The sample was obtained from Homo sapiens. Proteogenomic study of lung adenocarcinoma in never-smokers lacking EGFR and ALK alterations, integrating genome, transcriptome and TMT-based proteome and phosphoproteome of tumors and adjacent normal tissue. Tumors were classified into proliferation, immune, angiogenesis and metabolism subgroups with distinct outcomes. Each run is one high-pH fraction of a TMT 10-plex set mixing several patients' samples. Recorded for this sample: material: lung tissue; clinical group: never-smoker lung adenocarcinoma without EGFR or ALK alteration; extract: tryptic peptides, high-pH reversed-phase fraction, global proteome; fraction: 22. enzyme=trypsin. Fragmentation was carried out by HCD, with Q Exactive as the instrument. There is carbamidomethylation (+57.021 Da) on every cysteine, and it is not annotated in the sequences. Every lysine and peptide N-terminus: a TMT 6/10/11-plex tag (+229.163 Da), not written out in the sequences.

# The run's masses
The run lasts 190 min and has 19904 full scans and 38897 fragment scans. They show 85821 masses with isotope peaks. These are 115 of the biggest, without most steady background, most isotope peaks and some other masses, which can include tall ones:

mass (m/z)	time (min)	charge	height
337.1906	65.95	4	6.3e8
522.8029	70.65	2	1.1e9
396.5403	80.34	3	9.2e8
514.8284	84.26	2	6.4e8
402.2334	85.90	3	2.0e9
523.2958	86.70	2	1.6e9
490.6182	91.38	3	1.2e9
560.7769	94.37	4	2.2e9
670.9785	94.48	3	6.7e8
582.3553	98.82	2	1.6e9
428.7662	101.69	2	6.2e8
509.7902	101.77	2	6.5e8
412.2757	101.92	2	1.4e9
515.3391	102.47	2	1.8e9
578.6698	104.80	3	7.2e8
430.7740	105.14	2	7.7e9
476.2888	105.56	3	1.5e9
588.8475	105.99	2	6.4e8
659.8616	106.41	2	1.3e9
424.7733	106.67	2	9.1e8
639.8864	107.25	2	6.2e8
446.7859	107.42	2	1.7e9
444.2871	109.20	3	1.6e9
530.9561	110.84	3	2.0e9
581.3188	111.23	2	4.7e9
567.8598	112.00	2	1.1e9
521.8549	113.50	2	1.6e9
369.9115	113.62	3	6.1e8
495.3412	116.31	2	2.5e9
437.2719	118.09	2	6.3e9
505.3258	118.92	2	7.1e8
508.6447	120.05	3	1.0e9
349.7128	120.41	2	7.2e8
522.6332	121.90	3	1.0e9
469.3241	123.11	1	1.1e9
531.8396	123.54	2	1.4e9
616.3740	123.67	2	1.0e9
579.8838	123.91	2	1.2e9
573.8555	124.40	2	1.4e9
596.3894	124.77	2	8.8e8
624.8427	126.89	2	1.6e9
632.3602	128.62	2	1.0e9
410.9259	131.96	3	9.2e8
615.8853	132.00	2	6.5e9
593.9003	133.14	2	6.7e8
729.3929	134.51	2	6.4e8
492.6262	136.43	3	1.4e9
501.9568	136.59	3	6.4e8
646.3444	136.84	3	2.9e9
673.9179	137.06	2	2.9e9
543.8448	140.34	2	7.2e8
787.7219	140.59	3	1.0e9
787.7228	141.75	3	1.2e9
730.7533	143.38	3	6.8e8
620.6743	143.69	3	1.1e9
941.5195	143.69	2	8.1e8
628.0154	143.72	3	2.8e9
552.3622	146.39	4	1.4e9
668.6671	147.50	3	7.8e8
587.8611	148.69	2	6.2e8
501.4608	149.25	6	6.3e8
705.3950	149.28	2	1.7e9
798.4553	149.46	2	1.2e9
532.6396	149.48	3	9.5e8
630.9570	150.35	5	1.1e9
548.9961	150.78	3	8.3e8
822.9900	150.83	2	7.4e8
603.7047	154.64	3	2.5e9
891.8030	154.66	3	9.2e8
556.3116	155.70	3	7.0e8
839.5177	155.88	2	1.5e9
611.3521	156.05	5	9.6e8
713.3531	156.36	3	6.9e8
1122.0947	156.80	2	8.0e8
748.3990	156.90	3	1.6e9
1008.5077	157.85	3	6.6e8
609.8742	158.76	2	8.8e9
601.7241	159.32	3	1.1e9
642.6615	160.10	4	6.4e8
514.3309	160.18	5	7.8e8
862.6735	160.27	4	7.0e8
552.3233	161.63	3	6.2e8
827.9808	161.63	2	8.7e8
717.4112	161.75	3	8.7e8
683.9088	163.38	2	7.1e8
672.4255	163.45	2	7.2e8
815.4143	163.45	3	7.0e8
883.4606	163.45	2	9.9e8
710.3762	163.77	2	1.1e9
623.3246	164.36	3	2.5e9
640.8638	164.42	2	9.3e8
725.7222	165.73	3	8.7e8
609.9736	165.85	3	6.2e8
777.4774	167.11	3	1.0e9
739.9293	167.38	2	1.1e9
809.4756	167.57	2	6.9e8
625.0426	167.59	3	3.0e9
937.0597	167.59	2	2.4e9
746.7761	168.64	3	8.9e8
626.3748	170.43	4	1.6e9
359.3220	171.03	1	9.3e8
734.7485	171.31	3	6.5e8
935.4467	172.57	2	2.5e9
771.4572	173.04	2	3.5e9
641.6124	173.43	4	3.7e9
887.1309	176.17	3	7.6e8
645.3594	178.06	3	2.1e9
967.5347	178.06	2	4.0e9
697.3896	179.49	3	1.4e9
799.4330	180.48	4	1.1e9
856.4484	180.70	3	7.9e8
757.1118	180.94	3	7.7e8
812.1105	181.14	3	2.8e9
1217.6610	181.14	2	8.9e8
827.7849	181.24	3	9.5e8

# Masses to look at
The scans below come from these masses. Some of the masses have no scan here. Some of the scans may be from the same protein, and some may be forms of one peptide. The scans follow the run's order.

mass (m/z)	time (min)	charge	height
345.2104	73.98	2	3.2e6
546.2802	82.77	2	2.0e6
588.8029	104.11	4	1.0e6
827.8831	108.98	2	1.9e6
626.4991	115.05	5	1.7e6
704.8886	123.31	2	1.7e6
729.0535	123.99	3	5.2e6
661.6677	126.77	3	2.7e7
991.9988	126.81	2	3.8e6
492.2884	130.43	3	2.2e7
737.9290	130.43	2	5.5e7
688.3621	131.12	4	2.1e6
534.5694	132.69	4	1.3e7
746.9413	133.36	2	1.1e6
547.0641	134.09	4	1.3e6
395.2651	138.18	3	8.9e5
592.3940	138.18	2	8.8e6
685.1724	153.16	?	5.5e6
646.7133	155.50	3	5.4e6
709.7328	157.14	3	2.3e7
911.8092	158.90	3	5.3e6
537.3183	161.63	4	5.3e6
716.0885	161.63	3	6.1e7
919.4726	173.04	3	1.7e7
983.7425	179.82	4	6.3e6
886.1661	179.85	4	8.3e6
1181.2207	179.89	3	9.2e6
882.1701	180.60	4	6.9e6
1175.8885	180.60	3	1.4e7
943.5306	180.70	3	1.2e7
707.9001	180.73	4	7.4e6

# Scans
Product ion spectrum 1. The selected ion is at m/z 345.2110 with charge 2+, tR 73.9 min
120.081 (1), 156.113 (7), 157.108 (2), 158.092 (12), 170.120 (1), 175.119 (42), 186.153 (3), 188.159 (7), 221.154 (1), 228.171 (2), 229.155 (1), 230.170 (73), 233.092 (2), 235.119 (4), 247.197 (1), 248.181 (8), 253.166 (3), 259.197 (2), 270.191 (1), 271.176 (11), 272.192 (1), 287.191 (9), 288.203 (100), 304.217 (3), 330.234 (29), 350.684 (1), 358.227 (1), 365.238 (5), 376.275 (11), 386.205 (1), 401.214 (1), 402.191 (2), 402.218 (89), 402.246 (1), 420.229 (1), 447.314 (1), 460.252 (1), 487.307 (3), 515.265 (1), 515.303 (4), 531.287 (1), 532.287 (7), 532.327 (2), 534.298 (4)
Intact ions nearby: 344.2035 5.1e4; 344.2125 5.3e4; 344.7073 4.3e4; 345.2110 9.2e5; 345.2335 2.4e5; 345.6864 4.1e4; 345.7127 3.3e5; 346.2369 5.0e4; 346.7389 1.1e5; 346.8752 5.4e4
Leading candidate: none found

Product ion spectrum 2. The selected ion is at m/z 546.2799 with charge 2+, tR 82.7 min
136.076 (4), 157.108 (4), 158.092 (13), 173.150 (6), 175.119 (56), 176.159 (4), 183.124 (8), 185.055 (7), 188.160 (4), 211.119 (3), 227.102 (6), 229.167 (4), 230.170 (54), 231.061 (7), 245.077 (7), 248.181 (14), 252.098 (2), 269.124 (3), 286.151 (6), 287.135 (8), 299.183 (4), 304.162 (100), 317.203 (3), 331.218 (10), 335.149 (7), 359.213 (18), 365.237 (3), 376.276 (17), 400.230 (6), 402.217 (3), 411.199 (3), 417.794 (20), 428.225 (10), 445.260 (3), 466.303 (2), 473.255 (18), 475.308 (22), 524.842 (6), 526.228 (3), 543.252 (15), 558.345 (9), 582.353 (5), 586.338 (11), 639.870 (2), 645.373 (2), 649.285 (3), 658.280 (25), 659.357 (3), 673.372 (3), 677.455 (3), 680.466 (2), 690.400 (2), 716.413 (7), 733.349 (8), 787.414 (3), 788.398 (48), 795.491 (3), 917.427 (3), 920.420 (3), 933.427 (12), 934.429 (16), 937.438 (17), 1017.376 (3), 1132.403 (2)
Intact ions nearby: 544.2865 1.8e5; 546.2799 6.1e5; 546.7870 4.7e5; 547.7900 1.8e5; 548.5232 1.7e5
Leading candidate: ENLSDER [fairly confident, 95%]
Source protein: Regulator of nonsense transcripts 3B (UPF3B, Q9BZI7)
Assigned peaks: 175.119 = y1+; 304.162 = y2+; 733.349 = y6+; 359.213 = b1+; 473.255 = b2+; 586.338 = b3+; 673.372 = b4+; 788.398 = b5+; 157.108 = y1-H2O+; 158.092 = y1-NH3+; 286.151 = y2-H2O+; 287.135 = y2-NH3+; 331.218 = a1+; 445.260 = a2+; 558.345 = a3+; 645.373 = a4+; 245.077 = internal-DE; 230.170 = cleaved tag

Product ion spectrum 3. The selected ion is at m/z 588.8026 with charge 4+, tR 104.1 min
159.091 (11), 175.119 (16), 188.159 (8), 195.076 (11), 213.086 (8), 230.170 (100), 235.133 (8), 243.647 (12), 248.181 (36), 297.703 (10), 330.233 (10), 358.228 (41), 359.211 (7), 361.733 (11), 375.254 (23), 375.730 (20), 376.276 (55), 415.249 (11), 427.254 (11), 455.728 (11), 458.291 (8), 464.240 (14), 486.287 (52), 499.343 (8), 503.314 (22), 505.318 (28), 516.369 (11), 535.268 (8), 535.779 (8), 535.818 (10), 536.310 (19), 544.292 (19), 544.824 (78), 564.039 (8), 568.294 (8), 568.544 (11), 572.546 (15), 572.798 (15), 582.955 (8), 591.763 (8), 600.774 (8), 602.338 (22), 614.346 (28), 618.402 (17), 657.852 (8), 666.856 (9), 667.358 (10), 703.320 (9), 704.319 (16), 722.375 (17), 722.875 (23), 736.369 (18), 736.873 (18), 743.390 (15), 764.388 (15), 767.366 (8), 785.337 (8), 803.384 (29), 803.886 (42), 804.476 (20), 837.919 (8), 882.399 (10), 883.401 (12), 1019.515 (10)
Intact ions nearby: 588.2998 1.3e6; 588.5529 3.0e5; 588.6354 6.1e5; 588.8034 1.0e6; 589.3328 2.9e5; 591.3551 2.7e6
Leading candidate: QQQEM(+15.99)EEDQRWLEK selected as M+1 [fairly confident, 90%]
Source protein: Focal adhesion kinase 1 (PTK2, Q05397)
Assigned peaks: 376.276 = y1+; 505.318 = y2+; 618.402 = y3+; 804.476 = y4+; 544.824 = y6++; 602.338 = y7++; 666.856 = y8++; 358.228 = b1+; 486.287 = b2+; 614.346 = b3+; 743.390 = b4+; 535.818 = y6-H2O++; 536.310 = y6-NH3++; 657.852 = y8-H2O++; 722.375 = y9-H2O++; 330.233 = a1+; 458.291 = a2+; 572.546 = parent-CH4SO++++; 159.091 = imm. W; 230.170 = cleaved tag; 572.798 = parent-CH4SO++++ isotope; 667.358 = y8++ isotope; 722.875 = y9-H2O++ isotope

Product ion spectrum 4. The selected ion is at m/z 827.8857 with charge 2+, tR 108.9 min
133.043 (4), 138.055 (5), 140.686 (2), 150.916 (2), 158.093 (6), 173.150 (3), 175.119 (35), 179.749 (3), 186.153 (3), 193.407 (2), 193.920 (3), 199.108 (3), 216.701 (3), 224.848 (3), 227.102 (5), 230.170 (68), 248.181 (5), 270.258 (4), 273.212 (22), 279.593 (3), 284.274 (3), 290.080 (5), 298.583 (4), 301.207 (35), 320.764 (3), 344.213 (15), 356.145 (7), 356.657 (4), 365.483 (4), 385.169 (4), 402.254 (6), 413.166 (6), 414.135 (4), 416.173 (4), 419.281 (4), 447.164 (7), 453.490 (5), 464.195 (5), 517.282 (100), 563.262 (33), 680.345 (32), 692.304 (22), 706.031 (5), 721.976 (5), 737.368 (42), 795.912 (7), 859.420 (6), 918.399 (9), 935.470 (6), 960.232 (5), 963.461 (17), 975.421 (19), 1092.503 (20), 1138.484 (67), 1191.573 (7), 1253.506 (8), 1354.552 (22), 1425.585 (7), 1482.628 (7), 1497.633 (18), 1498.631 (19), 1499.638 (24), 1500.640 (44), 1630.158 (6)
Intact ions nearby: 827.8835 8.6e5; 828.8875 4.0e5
Leading candidate: ATDYGPEEVCER [confident, 99%]
Source protein: TSC22 domain family protein 2 (TSC22D2, O75157)
Assigned peaks: 175.119 = y1+; 464.195 = y3+; 563.262 = y4+; 692.304 = y5+; 918.399 = y7+; 975.421 = y8+; 1138.484 = y9+; 1253.506 = y10+; 1354.552 = y11+; 301.207 = b1+; 402.254 = b2+; 517.282 = b3+; 680.345 = b4+; 737.368 = b5+; 963.461 = b7+; 1092.503 = b8+; 1191.573 = b9+; 158.093 = y1-NH3+; 447.164 = y3-NH3+; 273.212 = a1+; 935.470 = a7+; 199.108 = internal-PE-CO; 227.102 = internal-PE; 290.080 = internal-CE; 356.145 = internal-PEE; 413.166 = internal-GPEE; 133.043 = imm. C(cam); 230.170 = cleaved tag

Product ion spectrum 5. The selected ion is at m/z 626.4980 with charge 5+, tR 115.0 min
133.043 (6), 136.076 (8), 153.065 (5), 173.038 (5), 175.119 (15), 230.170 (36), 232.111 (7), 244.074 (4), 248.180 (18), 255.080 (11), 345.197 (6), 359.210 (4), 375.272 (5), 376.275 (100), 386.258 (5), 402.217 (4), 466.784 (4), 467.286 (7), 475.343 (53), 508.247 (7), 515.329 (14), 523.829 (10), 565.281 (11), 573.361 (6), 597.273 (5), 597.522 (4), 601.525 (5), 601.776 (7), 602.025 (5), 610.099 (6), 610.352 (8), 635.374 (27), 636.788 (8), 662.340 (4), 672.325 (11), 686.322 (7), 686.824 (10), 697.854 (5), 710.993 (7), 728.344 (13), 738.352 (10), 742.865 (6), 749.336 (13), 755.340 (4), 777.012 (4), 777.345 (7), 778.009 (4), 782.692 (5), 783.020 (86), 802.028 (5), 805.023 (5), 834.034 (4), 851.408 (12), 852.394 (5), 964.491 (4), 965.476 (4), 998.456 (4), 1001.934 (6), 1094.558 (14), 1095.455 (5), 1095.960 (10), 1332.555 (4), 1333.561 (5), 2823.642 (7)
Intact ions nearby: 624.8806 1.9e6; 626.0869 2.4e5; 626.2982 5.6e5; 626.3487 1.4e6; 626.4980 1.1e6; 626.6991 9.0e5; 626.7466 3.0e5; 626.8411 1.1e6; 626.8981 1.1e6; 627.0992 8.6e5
Leading candidate: DGYYMRPCVLTNCRDDM(+15.99)TCVK [confident, 99%]
Source protein: 4-trimethylaminobutyraldehyde dehydrogenase (ALDH9A1, P49189)
Assigned peaks: 376.275 = y1+; 475.343 = y2+; 635.374 = y3+; 345.197 = b1+; 402.217 = b2+; 565.281 = b3+; 728.344 = b4+; 508.247 = b6++; 636.788 = b8++; 686.322 = b9++; 742.865 = b10++; 710.993 = b15+++; 749.336 = b16+++; 998.456 = b6-NH3+; 133.043 = imm. C(cam); 136.076 = imm. Y; 230.170 = cleaved tag; 686.824 = b9++ isotope

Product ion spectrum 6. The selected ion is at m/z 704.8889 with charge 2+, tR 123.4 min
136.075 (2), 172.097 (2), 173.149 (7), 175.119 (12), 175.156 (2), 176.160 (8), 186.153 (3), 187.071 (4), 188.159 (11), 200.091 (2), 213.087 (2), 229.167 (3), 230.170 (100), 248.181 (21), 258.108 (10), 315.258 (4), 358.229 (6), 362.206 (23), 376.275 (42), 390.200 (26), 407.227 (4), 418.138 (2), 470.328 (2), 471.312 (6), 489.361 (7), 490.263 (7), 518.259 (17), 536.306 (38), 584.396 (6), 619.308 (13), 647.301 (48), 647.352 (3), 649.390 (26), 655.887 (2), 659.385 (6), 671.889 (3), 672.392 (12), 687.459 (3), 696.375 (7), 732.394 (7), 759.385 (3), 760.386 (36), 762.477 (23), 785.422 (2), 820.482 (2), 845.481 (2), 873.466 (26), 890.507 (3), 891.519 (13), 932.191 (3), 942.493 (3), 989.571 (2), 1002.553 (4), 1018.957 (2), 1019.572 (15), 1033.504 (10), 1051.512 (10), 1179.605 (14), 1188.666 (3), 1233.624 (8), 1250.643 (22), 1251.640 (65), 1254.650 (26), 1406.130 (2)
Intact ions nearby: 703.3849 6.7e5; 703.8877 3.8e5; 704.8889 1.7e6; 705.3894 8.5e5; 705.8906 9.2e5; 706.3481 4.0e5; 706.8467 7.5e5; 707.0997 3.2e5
Leading candidate: CQELLCK [confident, 99%]
Source protein: Group 10 secretory phospholipase A2 (PLA2G10, O15496)
Assigned peaks: 376.275 = y1+; 536.306 = y2+; 649.390 = y3+; 762.477 = y4+; 891.519 = y5+; 1019.572 = y6+; 390.200 = b1+; 518.259 = b2+; 647.301 = b3+; 760.386 = b4+; 873.466 = b5+; 1033.504 = b6+; 1002.553 = y6-NH3+; 362.206 = a1+; 490.263 = a2+; 619.308 = a3+; 732.394 = a4+; 696.375 = parent-NH3++; 258.108 = internal-QE; 230.170 = cleaved tag

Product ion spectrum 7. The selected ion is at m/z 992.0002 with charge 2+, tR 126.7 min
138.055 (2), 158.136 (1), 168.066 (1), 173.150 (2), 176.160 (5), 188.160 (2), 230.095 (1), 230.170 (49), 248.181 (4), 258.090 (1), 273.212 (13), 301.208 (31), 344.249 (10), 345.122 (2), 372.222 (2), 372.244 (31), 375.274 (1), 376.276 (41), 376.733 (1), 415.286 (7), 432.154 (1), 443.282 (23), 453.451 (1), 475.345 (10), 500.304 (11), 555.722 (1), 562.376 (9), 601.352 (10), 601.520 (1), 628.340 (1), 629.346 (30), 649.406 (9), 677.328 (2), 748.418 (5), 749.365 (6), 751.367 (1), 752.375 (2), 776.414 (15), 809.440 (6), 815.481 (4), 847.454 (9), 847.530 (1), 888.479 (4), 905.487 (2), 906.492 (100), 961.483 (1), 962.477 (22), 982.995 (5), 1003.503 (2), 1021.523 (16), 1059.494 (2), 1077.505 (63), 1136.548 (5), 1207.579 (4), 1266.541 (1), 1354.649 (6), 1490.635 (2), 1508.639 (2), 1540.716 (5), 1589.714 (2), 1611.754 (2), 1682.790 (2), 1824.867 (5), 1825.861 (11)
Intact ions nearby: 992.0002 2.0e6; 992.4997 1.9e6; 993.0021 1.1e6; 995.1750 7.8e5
Leading candidate: AAAGEFADDPCSSVK [confident, 99%]
Source protein: Catenin alpha-1 (CTNNA1, P35221)
Assigned peaks: 376.276 = y1+; 475.345 = y2+; 562.376 = y3+; 649.406 = y4+; 809.440 = y5+; 906.492 = y6+; 1021.523 = y7+; 1136.548 = y8+; 1207.579 = y9+; 1354.649 = y10+; 1540.716 = y12+; 1611.754 = y13+; 1682.790 = y14+; 301.208 = b1+; 372.244 = b2+; 443.282 = b3+; 500.304 = b4+; 629.346 = b5+; 776.414 = b6+; 847.454 = b7+; 962.477 = b8+; 1077.505 = b9+; 1508.639 = b13+; 888.479 = y6-H2O+; 1003.503 = y7-H2O+; 1059.494 = b9-H2O+; 1490.635 = b13-H2O+; 1589.714 = b14-H2O+; 273.212 = a1+; 344.249 = a2+; 415.286 = a3+; 601.352 = a5+; 748.418 = a6+; 982.995 = parent-H2O++; 230.095 = internal-PC-CO; 258.090 = internal-PC; 345.122 = internal-PCS; 432.154 = internal-PCSS; 230.170 = cleaved tag

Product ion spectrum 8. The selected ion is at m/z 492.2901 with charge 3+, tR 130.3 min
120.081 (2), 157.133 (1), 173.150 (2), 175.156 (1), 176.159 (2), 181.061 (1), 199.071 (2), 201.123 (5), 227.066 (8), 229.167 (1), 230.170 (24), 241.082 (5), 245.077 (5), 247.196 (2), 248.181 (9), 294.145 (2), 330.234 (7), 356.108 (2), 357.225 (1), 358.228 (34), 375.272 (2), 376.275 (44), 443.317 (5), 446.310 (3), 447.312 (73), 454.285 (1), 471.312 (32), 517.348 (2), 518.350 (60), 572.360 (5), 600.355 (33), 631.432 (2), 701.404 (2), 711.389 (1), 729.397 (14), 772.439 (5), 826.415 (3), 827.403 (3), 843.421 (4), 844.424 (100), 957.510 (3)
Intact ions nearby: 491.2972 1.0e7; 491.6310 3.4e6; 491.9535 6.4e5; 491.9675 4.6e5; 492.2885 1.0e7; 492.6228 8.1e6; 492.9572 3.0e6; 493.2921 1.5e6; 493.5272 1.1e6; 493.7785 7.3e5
Leading candidate: QLEEDIAAK [confident, 99%]
Source protein: Isoform 6 of Tropomyosin alpha-1 chain (TPM1, P09493-6)
Assigned peaks: 376.275 = y1+; 447.312 = y2+; 518.350 = y3+; 631.432 = y4+; 358.228 = b1+; 471.312 = b2+; 600.355 = b3+; 729.397 = b4+; 844.424 = b5+; 957.510 = b6+; 454.285 = b2-NH3+; 711.389 = b4-H2O+; 826.415 = b5-H2O+; 827.403 = b5-NH3+; 330.234 = a1+; 443.317 = a2+; 572.360 = a3+; 701.404 = a4+; 227.066 = internal-ED-H2O; 245.077 = internal-ED; 230.170 = cleaved tag

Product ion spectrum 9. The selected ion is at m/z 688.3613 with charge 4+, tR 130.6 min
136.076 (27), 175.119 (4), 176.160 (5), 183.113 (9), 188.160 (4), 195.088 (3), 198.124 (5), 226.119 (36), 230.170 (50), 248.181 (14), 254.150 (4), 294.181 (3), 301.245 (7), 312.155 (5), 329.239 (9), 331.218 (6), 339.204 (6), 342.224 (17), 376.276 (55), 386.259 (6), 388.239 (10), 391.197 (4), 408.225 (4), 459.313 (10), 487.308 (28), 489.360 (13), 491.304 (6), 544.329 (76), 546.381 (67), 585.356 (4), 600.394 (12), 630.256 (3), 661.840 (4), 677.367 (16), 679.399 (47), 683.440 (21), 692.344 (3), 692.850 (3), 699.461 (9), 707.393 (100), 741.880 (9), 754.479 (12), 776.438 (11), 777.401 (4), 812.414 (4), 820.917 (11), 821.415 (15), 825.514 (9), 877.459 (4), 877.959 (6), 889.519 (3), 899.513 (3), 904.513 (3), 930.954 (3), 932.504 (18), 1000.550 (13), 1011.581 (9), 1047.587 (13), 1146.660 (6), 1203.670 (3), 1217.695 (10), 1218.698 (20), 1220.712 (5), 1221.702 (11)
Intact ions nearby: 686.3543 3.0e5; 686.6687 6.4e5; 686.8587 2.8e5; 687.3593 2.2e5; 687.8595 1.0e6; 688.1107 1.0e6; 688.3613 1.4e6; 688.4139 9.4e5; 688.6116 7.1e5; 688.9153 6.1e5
Leading candidate: TGVGYPQLSAVM(+15.99)ECADAAHGLK selected as M+1 [fairly confident, 90%]
Source protein: GMP reductase 2 (GMPR2, Q9P2T1)
Assigned peaks: 376.276 = y1+; 489.360 = y2+; 546.381 = y3+; 683.440 = y4+; 342.224 = y4++; 754.479 = y5+; 825.514 = y6+; 1011.581 = y8+; 331.218 = b1+; 388.239 = b2+; 487.308 = b3+; 544.329 = b4+; 707.393 = b5+; 932.504 = b7+; 459.313 = a3+; 679.399 = a5+; 904.513 = a7+; 195.088 = internal-HG; 198.124 = internal-PQ-CO; 226.119 = internal-PQ; 339.204 = internal-PQL; 136.076 = imm. Y; 230.170 = cleaved tag

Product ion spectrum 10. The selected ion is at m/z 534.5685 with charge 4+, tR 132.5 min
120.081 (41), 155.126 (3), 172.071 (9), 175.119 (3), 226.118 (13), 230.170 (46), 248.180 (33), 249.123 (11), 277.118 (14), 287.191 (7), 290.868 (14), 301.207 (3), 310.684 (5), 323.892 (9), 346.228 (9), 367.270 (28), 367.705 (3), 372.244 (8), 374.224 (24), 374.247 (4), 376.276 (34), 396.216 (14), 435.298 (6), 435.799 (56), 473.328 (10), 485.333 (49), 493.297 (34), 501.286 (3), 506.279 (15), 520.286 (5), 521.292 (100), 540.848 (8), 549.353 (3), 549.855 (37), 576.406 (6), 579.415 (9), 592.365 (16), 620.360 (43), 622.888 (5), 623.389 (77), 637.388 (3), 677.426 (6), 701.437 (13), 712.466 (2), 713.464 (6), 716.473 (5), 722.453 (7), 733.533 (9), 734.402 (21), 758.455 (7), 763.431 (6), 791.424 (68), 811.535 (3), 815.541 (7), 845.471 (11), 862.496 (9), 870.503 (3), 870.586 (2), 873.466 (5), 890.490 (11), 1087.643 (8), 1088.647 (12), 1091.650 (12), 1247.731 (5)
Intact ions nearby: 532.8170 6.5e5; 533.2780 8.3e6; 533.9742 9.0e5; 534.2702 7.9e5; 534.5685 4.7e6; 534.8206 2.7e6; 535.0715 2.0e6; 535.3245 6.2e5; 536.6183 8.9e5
Leading candidate: GSFVNGVFEVHKK [confident, 99%]
Source protein: Gamma-interferon-inducible protein 16 (IFI16, Q16666)
Assigned peaks: 376.276 = y1+; 733.533 = y2+; 367.270 = y2++; 870.586 = y3+; 435.799 = y3++; 290.868 = y3+++; 485.333 = y4++; 323.892 = y4+++; 549.855 = y5++; 623.389 = y6++; 701.437 = y8++; 758.455 = y9++; 287.191 = b1+; 374.224 = b2+; 521.292 = b3+; 620.360 = b4+; 734.402 = b5+; 791.424 = b6+; 890.490 = b7+; 540.848 = y5-H2O++; 873.466 = b7-NH3+; 346.228 = a2+; 493.297 = a3+; 592.365 = a4+; 763.431 = a6+; 862.496 = a7+; 172.071 = internal-NG; 249.123 = internal-FE-CO; 277.118 = internal-FE; 120.081 = imm. F; 230.170 = cleaved tag

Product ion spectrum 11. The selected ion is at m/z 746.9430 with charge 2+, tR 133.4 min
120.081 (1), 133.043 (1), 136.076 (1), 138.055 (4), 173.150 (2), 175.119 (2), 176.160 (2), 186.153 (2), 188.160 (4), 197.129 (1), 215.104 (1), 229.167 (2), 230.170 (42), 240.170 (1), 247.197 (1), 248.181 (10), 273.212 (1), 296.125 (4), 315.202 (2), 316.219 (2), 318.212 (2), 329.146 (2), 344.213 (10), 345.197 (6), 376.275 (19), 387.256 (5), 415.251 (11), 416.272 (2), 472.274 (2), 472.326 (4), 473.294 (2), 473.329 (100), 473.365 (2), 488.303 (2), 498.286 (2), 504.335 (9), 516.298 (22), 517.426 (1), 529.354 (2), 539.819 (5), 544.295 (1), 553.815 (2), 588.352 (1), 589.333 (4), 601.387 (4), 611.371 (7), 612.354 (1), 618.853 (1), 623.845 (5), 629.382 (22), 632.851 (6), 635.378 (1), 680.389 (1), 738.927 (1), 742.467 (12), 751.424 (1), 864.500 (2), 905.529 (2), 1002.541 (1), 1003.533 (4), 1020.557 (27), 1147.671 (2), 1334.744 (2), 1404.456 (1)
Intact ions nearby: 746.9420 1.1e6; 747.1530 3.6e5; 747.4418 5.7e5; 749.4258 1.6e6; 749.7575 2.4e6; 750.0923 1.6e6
Leading candidate: NATIIYDPK [confident, 99%]
Source protein: Copper-transporting ATPase 1 (ATP7A, Q04656)
Assigned peaks: 376.275 = y1+; 473.329 = y2+; 588.352 = y3+; 751.424 = y4+; 864.500 = y5+; 539.819 = y7++; 344.213 = b1+; 415.251 = b2+; 516.298 = b3+; 629.382 = b4+; 742.467 = b5+; 905.529 = b6+; 1020.557 = b7+; 498.286 = b3-H2O+; 611.371 = b4-H2O+; 612.354 = b4-NH3+; 1002.541 = b7-H2O+; 1003.533 = b7-NH3+; 316.219 = a1+; 387.256 = a2+; 488.303 = a3+; 601.387 = a4+; 136.076 = imm. Y; 230.170 = cleaved tag

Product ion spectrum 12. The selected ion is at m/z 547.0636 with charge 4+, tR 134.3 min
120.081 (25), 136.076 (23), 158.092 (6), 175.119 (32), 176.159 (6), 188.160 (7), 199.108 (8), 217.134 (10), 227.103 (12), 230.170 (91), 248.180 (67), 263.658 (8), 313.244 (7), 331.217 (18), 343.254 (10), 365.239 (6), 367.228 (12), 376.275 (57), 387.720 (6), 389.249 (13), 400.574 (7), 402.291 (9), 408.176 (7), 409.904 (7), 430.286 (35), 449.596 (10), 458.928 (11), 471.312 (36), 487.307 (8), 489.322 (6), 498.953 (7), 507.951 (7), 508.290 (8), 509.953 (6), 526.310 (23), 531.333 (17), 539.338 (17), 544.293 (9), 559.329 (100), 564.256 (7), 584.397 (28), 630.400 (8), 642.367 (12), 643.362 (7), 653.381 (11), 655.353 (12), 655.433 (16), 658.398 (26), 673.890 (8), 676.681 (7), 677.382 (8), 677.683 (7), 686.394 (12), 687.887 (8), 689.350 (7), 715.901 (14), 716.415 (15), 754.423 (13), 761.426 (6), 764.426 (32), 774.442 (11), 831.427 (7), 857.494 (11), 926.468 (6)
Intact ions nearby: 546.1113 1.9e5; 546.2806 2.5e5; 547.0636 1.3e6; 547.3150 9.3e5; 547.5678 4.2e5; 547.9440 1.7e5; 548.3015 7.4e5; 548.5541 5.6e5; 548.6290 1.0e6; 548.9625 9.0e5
Leading candidate: TVEVPFKGDVEHTIR [confident, 99%]
Source protein: GMP reductase 2 (GMPR2, Q9P2T1)
Assigned peaks: 175.119 = y1+; 389.249 = y3+; 526.310 = y4+; 263.658 = y4++; 655.353 = y5+; 754.423 = y6+; 926.468 = y8+; 642.367 = y9++; 715.901 = y10++; 764.426 = y11++; 509.953 = y11+++; 331.217 = b1+; 430.286 = b2+; 559.329 = b3+; 658.398 = b4+; 716.415 = b9++; 158.092 = y1-NH3+; 402.291 = a2+; 531.333 = a3+; 630.400 = a4+; 677.382 = internal-FKGD; 120.081 = imm. F; 230.170 = cleaved tag

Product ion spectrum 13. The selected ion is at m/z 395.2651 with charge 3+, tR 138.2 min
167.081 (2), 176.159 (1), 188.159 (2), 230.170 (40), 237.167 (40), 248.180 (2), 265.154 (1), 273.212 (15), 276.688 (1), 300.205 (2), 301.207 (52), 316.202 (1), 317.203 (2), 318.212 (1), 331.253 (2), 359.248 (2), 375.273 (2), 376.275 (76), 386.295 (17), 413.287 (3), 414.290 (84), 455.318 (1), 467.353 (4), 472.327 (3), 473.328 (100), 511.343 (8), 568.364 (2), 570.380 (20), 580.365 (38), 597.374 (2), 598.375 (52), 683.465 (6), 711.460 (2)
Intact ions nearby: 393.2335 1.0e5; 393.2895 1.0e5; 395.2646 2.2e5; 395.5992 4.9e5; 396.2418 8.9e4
Leading candidate: ALPSIPK [confident, 99%]
Source protein: Focal adhesion kinase 1 (PTK2, Q05397)
Assigned peaks: 376.275 = y1+; 473.328 = y2+; 237.167 = y2++; 301.207 = b1+; 414.290 = b2+; 511.343 = b3+; 598.375 = b4+; 711.460 = b5+; 359.248 = y1-NH3+; 455.318 = y2-H2O+; 580.365 = b4-H2O+; 273.212 = a1+; 386.295 = a2+; 570.380 = a4+; 683.465 = a5+; 230.170 = cleaved tag

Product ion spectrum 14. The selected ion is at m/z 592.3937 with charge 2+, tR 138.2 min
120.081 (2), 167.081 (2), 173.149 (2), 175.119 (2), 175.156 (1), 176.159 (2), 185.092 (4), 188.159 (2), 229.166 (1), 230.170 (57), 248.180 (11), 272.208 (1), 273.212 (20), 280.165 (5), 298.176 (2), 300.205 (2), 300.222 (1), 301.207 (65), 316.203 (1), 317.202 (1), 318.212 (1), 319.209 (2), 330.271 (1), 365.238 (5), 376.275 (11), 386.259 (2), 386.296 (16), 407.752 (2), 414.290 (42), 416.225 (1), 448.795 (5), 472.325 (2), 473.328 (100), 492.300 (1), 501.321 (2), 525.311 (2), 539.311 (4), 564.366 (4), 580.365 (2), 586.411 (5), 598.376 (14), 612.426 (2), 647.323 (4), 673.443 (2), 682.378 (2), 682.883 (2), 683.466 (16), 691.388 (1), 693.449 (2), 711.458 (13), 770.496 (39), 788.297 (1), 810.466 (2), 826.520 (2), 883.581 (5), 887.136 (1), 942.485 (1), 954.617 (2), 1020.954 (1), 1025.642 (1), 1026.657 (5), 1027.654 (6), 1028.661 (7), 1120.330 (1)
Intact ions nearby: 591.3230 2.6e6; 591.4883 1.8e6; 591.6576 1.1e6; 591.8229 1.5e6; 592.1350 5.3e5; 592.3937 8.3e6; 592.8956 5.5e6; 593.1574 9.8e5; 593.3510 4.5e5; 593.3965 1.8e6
The same neutral mass as scan 13, in a different charge state and at about the same time. Shared peaks include that scan's b1+, b2+, b4+, b5+, y1+ and y2+.
Leading candidate: ALPSIPK [confident, 99%]
Source protein: Focal adhesion kinase 1 (PTK2, Q05397)
Assigned peaks: 376.275 = y1+; 473.328 = y2+; 586.411 = y3+; 673.443 = y4+; 770.496 = y5+; 883.581 = y6+; 301.207 = b1+; 414.290 = b2+; 598.376 = b4+; 711.458 = b5+; 580.365 = b4-H2O+; 693.449 = b5-H2O+; 273.212 = a1+; 386.296 = a2+; 683.466 = a5+; 167.081 = internal-PS-H2O; 185.092 = internal-PS; 280.165 = internal-LPS-H2O; 298.176 = internal-LPS; 230.170 = cleaved tag

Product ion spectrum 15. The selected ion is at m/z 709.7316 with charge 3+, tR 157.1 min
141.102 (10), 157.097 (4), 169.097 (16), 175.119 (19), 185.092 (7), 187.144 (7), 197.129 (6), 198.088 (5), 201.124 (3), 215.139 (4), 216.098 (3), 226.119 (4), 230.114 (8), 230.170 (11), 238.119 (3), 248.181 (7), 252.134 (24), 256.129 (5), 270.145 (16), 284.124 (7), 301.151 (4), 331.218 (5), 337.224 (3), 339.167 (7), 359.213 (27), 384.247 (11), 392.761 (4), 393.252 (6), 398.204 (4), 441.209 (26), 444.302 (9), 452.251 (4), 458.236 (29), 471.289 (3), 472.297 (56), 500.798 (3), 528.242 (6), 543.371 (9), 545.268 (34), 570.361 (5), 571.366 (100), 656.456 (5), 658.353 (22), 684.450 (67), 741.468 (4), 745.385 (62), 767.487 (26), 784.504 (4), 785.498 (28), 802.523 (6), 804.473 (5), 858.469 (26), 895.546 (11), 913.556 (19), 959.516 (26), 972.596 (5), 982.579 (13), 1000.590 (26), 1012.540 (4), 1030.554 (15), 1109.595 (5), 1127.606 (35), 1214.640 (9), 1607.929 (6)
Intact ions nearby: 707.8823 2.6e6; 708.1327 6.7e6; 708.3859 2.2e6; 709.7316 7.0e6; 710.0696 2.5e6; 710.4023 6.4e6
Leading candidate: EIVLTQSPATLSLSPGER [confident, 99%]
Source protein: Immunoglobulin kappa variable 3D-11 (IGKV3D-11, A0A0A0MRZ8) (or a close relative)
Assigned peaks: 175.119 = y1+; 458.236 = y4+; 545.268 = y5+; 658.353 = y6+; 745.385 = y7+; 858.469 = y8+; 959.516 = y9+; 1030.554 = y10+; 1127.606 = y11+; 1214.640 = y12+; 359.213 = b1+; 472.297 = b2+; 571.366 = b3+; 684.450 = b4+; 785.498 = b5+; 913.556 = b6+; 1000.590 = b7+; 441.209 = y4-NH3+; 528.242 = y5-NH3+; 1012.540 = y10-H2O+; 1109.595 = y11-H2O+; 767.487 = b5-H2O+; 895.546 = b6-H2O+; 982.579 = b7-H2O+; 331.218 = a1+; 444.302 = a2+; 543.371 = a3+; 656.456 = a4+; 972.596 = a7+; 141.102 = internal-PA-CO; 157.097 = internal-SP-CO; 169.097 = internal-PA; 185.092 = internal-SP; 187.144 = internal-LT-CO; 197.129 = internal-LT-H2O; 198.088 = internal-QS-H2O; 201.124 = internal-LS; 215.139 = internal-LT; 216.098 = internal-QS; 230.114 = internal-TQ; 238.119 = internal-SPA-H2O; 252.134 = internal-PAT-H2O; 256.129 = internal-SPA; 270.145 = internal-PAT; 284.124 = internal-PGE; 230.170 = cleaved tag

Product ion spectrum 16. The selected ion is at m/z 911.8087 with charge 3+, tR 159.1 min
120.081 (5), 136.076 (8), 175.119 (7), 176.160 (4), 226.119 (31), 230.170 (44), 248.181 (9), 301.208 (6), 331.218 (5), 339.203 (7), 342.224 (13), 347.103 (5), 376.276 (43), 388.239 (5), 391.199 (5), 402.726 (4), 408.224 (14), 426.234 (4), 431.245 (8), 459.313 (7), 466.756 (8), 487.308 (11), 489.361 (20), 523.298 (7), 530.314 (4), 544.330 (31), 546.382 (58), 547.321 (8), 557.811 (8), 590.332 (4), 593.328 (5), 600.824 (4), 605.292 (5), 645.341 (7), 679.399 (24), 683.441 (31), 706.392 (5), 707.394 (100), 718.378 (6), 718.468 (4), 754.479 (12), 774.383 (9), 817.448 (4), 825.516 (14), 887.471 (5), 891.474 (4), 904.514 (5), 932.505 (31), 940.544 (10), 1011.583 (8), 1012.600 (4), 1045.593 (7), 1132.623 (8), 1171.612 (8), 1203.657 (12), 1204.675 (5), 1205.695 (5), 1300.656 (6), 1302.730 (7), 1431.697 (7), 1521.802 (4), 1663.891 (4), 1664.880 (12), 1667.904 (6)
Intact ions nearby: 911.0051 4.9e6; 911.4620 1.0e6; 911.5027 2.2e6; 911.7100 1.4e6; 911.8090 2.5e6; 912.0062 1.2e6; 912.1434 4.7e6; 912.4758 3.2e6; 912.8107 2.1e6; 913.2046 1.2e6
Leading candidate: TGVGYPQLSAVMECADAAHGLK [confident, 99%]
Source protein: GMP reductase 2 (GMPR2, Q9P2T1)
Assigned peaks: 376.276 = y1+; 489.361 = y2+; 546.382 = y3+; 683.441 = y4+; 342.224 = y4++; 754.479 = y5+; 825.516 = y6+; 940.544 = y7+; 1011.583 = y8+; 1171.612 = y9+; 1300.656 = y10+; 1431.697 = y11+; 331.218 = b1+; 388.239 = b2+; 487.308 = b3+; 544.330 = b4+; 707.394 = b5+; 932.505 = b7+; 1045.593 = b8+; 1132.623 = b9+; 1203.657 = b10+; 1302.730 = b11+; 459.313 = a3+; 679.399 = a5+; 904.514 = a7+; 226.119 = internal-PQ; 339.203 = internal-PQL; 347.103 = internal-CAD; 426.234 = internal-PQLS; 136.076 = imm. Y; 230.170 = cleaved tag

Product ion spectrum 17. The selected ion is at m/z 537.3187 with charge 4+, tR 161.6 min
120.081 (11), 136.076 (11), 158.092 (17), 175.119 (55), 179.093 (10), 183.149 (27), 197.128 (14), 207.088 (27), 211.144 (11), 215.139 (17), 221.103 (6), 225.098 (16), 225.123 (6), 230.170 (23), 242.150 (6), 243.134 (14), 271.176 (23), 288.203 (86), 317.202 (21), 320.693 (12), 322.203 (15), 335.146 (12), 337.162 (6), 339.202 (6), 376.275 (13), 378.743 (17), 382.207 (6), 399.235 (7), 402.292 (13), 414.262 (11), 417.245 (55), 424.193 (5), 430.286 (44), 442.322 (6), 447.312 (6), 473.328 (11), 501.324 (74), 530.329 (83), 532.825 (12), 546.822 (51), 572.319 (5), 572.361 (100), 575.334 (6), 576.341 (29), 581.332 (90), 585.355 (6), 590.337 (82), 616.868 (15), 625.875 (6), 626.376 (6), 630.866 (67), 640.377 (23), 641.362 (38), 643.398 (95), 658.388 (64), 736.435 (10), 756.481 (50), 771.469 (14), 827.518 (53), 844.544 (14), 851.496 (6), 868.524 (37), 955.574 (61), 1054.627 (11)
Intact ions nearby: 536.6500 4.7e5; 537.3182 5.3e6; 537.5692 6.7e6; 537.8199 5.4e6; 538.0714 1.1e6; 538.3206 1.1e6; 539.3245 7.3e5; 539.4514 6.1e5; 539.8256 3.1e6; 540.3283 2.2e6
Leading candidate: SLAAALAQHSVPLQLELR [confident, 99%]
Source protein: Tumor necrosis factor receptor type 1-associated DEATH domain protein (TRADD, Q15628)
Assigned peaks: 175.119 = y1+; 288.203 = y2+; 417.245 = y3+; 530.329 = y4+; 658.388 = y5+; 771.469 = y6+; 868.524 = y7+; 1054.627 = y9+; 317.202 = b1+; 430.286 = b2+; 501.324 = b3+; 572.361 = b4+; 643.398 = b5+; 756.481 = b6+; 827.518 = b7+; 955.574 = b8+; 546.822 = b9++; 590.337 = b10++; 158.092 = y1-NH3+; 271.176 = y2-NH3+; 399.235 = y3-H2O+; 640.377 = y5-H2O+; 641.362 = y5-NH3+; 320.693 = y5-H2O++; 851.496 = y7-NH3+; 581.332 = b10-H2O++; 630.866 = b11-H2O++; 402.292 = a2+; 473.328 = a3+; 183.149 = internal-PL-CO; 197.128 = internal-VP; 207.088 = internal-HS-H2O; 211.144 = internal-PL; 215.139 = internal-LE-CO; 225.098 = internal-HS; 225.123 = internal-LE-H2O; 242.150 = internal-LQ; 243.134 = internal-LE; 337.162 = internal-AQH; 339.202 = internal-PLQ; 424.193 = internal-AQHS; 230.170 = cleaved tag

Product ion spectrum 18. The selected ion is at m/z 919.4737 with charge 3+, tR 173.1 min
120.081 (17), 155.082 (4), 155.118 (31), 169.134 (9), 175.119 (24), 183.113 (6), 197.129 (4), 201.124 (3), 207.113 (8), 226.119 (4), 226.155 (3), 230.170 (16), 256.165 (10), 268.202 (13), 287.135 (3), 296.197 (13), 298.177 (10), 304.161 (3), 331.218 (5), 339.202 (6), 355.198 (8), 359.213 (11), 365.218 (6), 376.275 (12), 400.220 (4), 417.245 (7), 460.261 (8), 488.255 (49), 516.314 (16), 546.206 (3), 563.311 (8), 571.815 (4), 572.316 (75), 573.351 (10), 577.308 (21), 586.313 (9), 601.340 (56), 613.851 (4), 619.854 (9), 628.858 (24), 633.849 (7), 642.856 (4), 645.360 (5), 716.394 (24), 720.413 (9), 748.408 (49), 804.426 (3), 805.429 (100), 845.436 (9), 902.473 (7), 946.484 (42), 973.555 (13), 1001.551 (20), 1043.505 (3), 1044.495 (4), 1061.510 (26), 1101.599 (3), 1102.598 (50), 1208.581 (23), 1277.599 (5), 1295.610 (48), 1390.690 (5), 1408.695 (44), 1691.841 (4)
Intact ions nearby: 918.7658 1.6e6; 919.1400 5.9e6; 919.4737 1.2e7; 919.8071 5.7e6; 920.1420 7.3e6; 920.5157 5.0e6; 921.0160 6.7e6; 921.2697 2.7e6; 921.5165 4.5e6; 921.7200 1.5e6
Leading candidate: EEIFGPVM(+15.99)SILSFDTEAEVLER [fairly confident, 90%]
Source protein: 4-trimethylaminobutyraldehyde dehydrogenase (ALDH9A1, P49189)
Assigned peaks: 175.119 = y1+; 304.161 = y2+; 417.245 = y3+; 516.314 = y4+; 645.360 = y5+; 716.394 = y6+; 845.436 = y7+; 946.484 = y8+; 1061.510 = y9+; 1208.581 = y10+; 1295.610 = y11+; 1408.695 = y12+; 359.213 = b1+; 488.255 = b2+; 601.340 = b3+; 748.408 = b4+; 805.429 = b5+; 1001.551 = b7+; 287.135 = y2-NH3+; 400.220 = y3-NH3+; 1043.505 = y9-H2O+; 1277.599 = y11-H2O+; 1390.690 = y12-H2O+; 1691.841 = y15-CH4SO+; 331.218 = a1+; 460.261 = a2+; 720.413 = a4+; 973.555 = a7+; 155.082 = internal-GP; 169.134 = internal-PV-CO; 183.113 = internal-SI-H2O; 197.129 = internal-PV; 201.124 = internal-SI; 120.081 = imm. F; 230.170 = cleaved tag

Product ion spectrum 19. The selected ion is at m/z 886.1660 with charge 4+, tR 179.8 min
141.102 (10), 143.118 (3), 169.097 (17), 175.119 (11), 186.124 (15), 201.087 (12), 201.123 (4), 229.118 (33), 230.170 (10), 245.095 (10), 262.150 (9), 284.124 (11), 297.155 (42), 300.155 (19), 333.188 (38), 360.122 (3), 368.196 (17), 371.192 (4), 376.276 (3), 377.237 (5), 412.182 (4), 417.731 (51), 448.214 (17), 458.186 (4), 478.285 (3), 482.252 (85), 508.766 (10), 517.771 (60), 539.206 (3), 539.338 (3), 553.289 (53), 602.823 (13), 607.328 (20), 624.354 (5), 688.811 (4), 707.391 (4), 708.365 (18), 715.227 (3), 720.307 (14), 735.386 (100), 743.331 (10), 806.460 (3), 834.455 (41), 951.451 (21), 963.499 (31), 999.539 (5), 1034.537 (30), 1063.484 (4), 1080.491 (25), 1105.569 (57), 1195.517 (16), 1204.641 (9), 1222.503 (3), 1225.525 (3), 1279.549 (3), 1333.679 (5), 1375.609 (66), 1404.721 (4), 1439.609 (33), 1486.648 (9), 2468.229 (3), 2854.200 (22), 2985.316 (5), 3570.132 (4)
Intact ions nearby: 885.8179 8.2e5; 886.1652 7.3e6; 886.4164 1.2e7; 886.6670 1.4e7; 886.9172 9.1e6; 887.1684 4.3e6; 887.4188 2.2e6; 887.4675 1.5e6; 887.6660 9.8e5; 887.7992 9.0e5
Leading candidate: FTEQVEAAVEALSSDPAQPM(+15.99)DENEFIDASR [confident, 99%]
Source protein: Catenin alpha-1 (CTNNA1, P35221)
Assigned peaks: 175.119 = y1+; 262.150 = y2+; 333.188 = y3+; 448.214 = y4+; 708.365 = y6+; 951.451 = y8+; 1080.491 = y9+; 1195.517 = y10+; 1439.609 = y12+; 720.307 = y12++; 377.237 = b1+; 478.285 = b2+; 607.328 = b3+; 735.386 = b4+; 834.455 = b5+; 963.499 = b6+; 1034.537 = b7+; 1105.569 = b8+; 1204.641 = b9+; 1333.679 = b10+; 1404.721 = b11+; 1375.609 = y12-CH4SO+; 707.391 = a4+; 806.460 = a5+; 141.102 = internal-PA-CO; 169.097 = internal-PA; 201.087 = internal-EA; 201.123 = internal-LS; 229.118 = internal-VE; 245.095 = internal-PM(+15.99); 284.124 = internal-DPA; 297.155 = internal-PAQ; 300.155 = internal-VEA; 360.122 = internal-PM(+15.99)D; 371.192 = internal-VEAA; 412.182 = internal-DPAQ; 230.170 = cleaved tag

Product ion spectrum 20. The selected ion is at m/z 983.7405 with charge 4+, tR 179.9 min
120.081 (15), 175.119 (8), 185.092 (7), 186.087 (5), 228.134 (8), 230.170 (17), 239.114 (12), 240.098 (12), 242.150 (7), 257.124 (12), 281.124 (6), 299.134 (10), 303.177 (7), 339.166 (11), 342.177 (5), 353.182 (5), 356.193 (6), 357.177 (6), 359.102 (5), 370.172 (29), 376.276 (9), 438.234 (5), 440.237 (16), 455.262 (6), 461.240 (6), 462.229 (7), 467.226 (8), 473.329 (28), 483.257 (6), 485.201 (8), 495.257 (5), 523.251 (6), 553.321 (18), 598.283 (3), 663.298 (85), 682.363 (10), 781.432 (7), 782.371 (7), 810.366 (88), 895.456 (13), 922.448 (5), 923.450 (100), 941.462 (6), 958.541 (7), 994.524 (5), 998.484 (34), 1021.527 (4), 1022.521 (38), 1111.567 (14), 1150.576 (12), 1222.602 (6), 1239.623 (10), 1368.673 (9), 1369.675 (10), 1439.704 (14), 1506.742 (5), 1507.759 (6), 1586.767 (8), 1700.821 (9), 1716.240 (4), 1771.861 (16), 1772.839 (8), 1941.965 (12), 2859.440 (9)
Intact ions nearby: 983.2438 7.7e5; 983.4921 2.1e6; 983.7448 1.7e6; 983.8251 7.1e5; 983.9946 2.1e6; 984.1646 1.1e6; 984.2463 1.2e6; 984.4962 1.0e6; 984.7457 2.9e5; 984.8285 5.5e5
Leading candidate: ACSDFLVQQLDPSN(+0.98)AIGIANFAEQIGCVELHQR selected as M+1 [tentative, 45%]; else ACSDFLVQQLDPSNAIGIANFAEQIGCVELHQR selected as M+2 [tentative, 40%]
Source protein: Kelch-like ECH-associated protein 1 (KEAP1, Q14145)
Assigned peaks, taking the likeliest candidate: 175.119 = y1+; 303.177 = y2+; 440.237 = y3+; 553.321 = y4+; 682.363 = y5+; 781.432 = y6+; 941.462 = y7+; 998.484 = y8+; 1111.567 = y9+; 1239.623 = y10+; 1368.673 = y11+; 1439.704 = y12+; 1586.767 = y13+; 1700.821 = y14+; 1771.861 = y15+; 1941.965 = y17+; 461.240 = b2+; 663.298 = b4+; 810.366 = b5+; 923.450 = b6+; 1022.521 = b7+; 1150.576 = b8+; 1506.742 = b11+; 462.229 = y7-H2O++; 1222.602 = y10-NH3+; 782.371 = a5+; 895.456 = a6+; 994.524 = a7+; 185.092 = internal-PS; 186.087 = internal-AN; 228.134 = internal-VQ; 242.150 = internal-QL; 257.124 = internal-QQ; 356.193 = internal-VQQ; 357.177 = internal-QLD; 120.081 = imm. F; 230.170 = cleaved tag; 1369.675 = y11+ isotope

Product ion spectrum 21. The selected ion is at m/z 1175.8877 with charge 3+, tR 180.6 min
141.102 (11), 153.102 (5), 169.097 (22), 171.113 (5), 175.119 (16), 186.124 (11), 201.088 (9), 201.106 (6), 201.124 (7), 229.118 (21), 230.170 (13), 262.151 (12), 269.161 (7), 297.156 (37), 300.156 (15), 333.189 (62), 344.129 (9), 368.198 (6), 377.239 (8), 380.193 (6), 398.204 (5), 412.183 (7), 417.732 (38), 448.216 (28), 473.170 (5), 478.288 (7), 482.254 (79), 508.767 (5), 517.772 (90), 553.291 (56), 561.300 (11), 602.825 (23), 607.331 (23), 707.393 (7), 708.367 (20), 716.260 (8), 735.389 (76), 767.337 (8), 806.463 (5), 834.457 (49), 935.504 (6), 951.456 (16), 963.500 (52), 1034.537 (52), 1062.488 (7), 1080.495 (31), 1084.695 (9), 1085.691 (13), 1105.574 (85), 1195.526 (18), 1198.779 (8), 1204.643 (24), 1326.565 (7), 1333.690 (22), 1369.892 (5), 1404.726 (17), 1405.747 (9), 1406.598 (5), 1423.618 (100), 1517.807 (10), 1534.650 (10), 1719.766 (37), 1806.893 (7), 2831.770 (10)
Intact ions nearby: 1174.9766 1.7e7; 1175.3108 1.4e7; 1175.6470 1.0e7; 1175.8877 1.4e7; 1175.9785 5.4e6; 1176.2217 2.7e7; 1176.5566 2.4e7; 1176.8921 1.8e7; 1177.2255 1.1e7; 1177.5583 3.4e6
Relative to scan 19, this peptide measures about 15.99 Da lighter. The peaks in common include scan 19's y1+, y2+, y3+, y4+, y6+, y8+, y9+ and y10+. Moved by the same mass: scan 19's y12+ to 1423.618.
Leading candidate: FTEQVEAAVEALSSDPAQPMDENEFIDASR [confident, 99%]
Source protein: Catenin alpha-1 (CTNNA1, P35221)
Assigned peaks: 175.119 = y1+; 262.151 = y2+; 333.189 = y3+; 448.216 = y4+; 561.300 = y5+; 708.367 = y6+; 951.456 = y8+; 1080.495 = y9+; 1195.526 = y10+; 1326.565 = y11+; 1423.618 = y12+; 1719.766 = y15+; 377.239 = b1+; 478.288 = b2+; 607.331 = b3+; 735.389 = b4+; 834.457 = b5+; 963.500 = b6+; 1034.537 = b7+; 1105.574 = b8+; 1204.643 = b9+; 1333.690 = b10+; 1404.726 = b11+; 1517.807 = b12+; 1806.893 = b15+; 1062.488 = y9-H2O+; 1406.598 = y12-NH3+; 1534.650 = y13-NH3+; 767.337 = y13-H2O++; 707.393 = a4+; 806.463 = a5+; 935.504 = a6+; 141.102 = internal-PA-CO; 169.097 = internal-PA; 171.113 = internal-AV; 201.088 = internal-EA; 201.124 = internal-LS; 229.118 = internal-VE; 297.156 = internal-PAQ; 300.156 = internal-VEA; 344.129 = internal-PMD; 412.183 = internal-DPAQ; 473.170 = internal-PMDE; 716.260 = internal-PMDENE; 230.170 = cleaved tag

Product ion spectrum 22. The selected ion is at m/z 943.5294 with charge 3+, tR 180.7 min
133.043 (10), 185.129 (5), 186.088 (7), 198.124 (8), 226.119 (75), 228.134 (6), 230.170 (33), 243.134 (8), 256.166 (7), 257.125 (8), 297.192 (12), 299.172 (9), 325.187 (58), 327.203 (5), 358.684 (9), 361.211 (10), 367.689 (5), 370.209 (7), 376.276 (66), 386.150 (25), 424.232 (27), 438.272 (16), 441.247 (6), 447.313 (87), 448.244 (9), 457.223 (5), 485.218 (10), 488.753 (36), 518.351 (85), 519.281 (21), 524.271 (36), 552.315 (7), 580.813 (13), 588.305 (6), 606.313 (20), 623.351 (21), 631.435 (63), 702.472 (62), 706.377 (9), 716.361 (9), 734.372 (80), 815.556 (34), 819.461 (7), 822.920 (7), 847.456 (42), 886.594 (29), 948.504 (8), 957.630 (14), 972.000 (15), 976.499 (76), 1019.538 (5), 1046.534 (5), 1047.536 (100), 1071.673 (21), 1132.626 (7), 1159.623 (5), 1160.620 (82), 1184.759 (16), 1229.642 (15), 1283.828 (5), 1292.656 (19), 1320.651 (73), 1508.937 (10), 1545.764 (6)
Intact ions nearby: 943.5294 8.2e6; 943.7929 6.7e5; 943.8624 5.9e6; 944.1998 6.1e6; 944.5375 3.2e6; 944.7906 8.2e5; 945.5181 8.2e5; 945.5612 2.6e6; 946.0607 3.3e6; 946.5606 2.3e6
Leading candidate: MSASQLEALCPQVINAALALAAK [confident, 99%]
Source protein: Catenin alpha-1 (CTNNA1, P35221)
Assigned peaks: 376.276 = y1+; 447.313 = y2+; 518.351 = y3+; 631.435 = y4+; 702.472 = y5+; 815.556 = y6+; 886.594 = y7+; 957.630 = y8+; 1071.673 = y9+; 1184.759 = y10+; 1283.828 = y11+; 1508.937 = y13+; 361.211 = b1+; 448.244 = b2+; 519.281 = b3+; 606.313 = b4+; 734.372 = b5+; 847.456 = b6+; 976.499 = b7+; 1047.536 = b8+; 1160.620 = b9+; 1320.651 = b10+; 1545.764 = b12+; 588.305 = b4-H2O+; 716.361 = b5-H2O+; 706.377 = a5+; 819.461 = a6+; 948.504 = a7+; 1019.538 = a8+; 1132.626 = a9+; 1292.656 = a10+; 185.129 = internal-AL; 186.088 = internal-NA; 198.124 = internal-PQ-CO; 226.119 = internal-PQ; 228.134 = internal-QV; 243.134 = internal-LE; 256.166 = internal-AAL; 257.125 = internal-NAA; 299.172 = internal-INA; 325.187 = internal-PQV; 327.203 = internal-VIN; 370.209 = internal-INAA; 386.150 = internal-CPQ; 438.272 = internal-PQVI; 485.218 = internal-CPQV; 552.315 = internal-PQVIN; 623.351 = internal-PQVINA; 133.043 = imm. C(cam); 230.170 = cleaved tag

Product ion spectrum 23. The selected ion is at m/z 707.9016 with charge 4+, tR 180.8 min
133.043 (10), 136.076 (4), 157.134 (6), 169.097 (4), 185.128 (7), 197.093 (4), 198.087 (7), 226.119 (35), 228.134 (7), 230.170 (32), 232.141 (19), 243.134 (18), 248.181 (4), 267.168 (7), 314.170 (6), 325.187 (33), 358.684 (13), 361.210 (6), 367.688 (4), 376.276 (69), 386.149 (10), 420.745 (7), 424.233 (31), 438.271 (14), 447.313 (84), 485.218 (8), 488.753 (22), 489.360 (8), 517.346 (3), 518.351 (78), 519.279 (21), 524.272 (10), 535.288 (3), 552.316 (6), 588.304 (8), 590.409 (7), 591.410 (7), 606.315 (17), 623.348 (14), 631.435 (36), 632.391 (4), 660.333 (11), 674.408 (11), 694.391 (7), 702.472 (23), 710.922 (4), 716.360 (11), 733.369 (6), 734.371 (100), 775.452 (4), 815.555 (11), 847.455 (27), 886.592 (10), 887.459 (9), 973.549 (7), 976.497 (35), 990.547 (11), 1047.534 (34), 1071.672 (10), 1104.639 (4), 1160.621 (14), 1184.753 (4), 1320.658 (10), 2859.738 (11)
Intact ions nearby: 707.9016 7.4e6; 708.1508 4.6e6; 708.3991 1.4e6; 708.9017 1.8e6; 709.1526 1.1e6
The same neutral mass as scan 22, at another charge and at about the same time. Shared peaks include scan 22's y2+, y3+, y4+, y5+, y6+, y7+, y9+ and y10+.
Leading candidate: MSASQLEALCPQVINAALALAAK [confident, 99%]
Source protein: Catenin alpha-1 (CTNNA1, P35221)
Assigned peaks: 376.276 = y1+; 447.313 = y2+; 518.351 = y3+; 631.435 = y4+; 702.472 = y5+; 815.555 = y6+; 886.592 = y7+; 1071.672 = y9+; 1184.753 = y10+; 361.210 = b1+; 519.279 = b3+; 606.315 = b4+; 734.371 = b5+; 847.455 = b6+; 976.497 = b7+; 1047.534 = b8+; 1160.621 = b9+; 1320.658 = b10+; 588.304 = b4-H2O+; 716.360 = b5-H2O+; 157.134 = internal-AL-CO; 185.128 = internal-AL; 226.119 = internal-PQ; 228.134 = internal-QV; 243.134 = internal-LE; 314.170 = internal-LEA; 325.187 = internal-PQV; 386.149 = internal-CPQ; 438.271 = internal-PQVI; 485.218 = internal-CPQV; 552.316 = internal-PQVIN; 623.348 = internal-PQVINA; 133.043 = imm. C(cam); 230.170 = cleaved tag

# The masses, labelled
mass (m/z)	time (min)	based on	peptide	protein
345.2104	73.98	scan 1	unknown	-
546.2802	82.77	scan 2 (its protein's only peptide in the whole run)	ENLSDER	UPF3B (rests on one peptide)
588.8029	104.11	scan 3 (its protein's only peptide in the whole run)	QQQEM(+15.99)EEDQRWLEK selected as M+1	PTK2 (rests on one peptide)
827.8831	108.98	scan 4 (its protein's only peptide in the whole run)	ATDYGPEEVCER	TSC22D2 (rests on one peptide)
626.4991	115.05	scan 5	DGYYMRPCVLTNCRDDM(+15.99)TCVK	ALDH9A1
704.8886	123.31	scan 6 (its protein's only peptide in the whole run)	CQELLCK	PLA2G10 (rests on one peptide)
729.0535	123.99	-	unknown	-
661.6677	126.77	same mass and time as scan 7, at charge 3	AAAGEFADDPCSSVK	CTNNA1
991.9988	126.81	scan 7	AAAGEFADDPCSSVK	CTNNA1
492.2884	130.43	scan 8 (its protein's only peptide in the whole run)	QLEEDIAAK	TPM1 (rests on one peptide)
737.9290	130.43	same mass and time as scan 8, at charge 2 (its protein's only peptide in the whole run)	QLEEDIAAK	TPM1 (rests on one peptide)
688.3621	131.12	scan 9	TGVGYPQLSAVM(+15.99)ECADAAHGLK selected as M+1	GMPR2
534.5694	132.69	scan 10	GSFVNGVFEVHKK	IFI16
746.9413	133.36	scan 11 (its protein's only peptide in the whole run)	NATIIYDPK	ATP7A (rests on one peptide)
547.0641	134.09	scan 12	TVEVPFKGDVEHTIR	GMPR2
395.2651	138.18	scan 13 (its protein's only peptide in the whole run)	ALPSIPK	PTK2 (rests on one peptide)
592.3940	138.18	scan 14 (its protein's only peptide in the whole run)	ALPSIPK	PTK2 (rests on one peptide)
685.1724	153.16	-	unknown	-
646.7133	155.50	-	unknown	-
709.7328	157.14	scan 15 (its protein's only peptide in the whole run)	EIVLTQSPATLSLSPGER	IGKV3D-11 (or a close relative) (rests on one peptide)
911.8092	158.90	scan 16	TGVGYPQLSAVMECADAAHGLK	GMPR2
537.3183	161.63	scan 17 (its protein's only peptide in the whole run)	SLAAALAQHSVPLQLELR	TRADD (rests on one peptide)
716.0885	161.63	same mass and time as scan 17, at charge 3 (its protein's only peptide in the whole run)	SLAAALAQHSVPLQLELR	TRADD (rests on one peptide)
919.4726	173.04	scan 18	EEIFGPVM(+15.99)SILSFDTEAEVLER	ALDH9A1
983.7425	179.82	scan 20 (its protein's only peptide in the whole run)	ACSDFLVQQLDPSN(+0.98)AIGIANFAEQIGCVELHQR selected as M+1 (uncertain)	KEAP1 (rests on one peptide)
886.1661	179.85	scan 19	FTEQVEAAVEALSSDPAQPM(+15.99)DENEFIDASR	CTNNA1
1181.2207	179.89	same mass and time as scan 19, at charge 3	FTEQVEAAVEALSSDPAQPM(+15.99)DENEFIDASR	CTNNA1
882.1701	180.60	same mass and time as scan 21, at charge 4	FTEQVEAAVEALSSDPAQPMDENEFIDASR	CTNNA1
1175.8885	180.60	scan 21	FTEQVEAAVEALSSDPAQPMDENEFIDASR	CTNNA1
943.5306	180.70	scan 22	MSASQLEALCPQVINAALALAAK	CTNNA1
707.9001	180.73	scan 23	MSASQLEALCPQVINAALALAAK	CTNNA1

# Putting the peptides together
- Scans 3, 13 and 14: 2 peptides of Focal adhesion kinase 1 (PTK2, Q05397). These scans cover residues 369-375 and 815-828 of its 1052 residues.
- Scans 5 and 18: 2 peptides of 4-trimethylaminobutyraldehyde dehydrogenase (ALDH9A1, P49189). These scans cover residues 369-411 of its 494 residues.
- Scans 7, 19, 21, 22 and 23: 3 peptides of Catenin alpha-1 (CTNNA1, P35221). These scans cover residues 106-120, 452-474 and 587-616 of its 906 residues.
- Scans 9, 12 and 16: 2 peptides of GMP reductase 2 (GMPR2, Q9P2T1). These scans cover residues 192-213 and 292-306 of its 348 residues.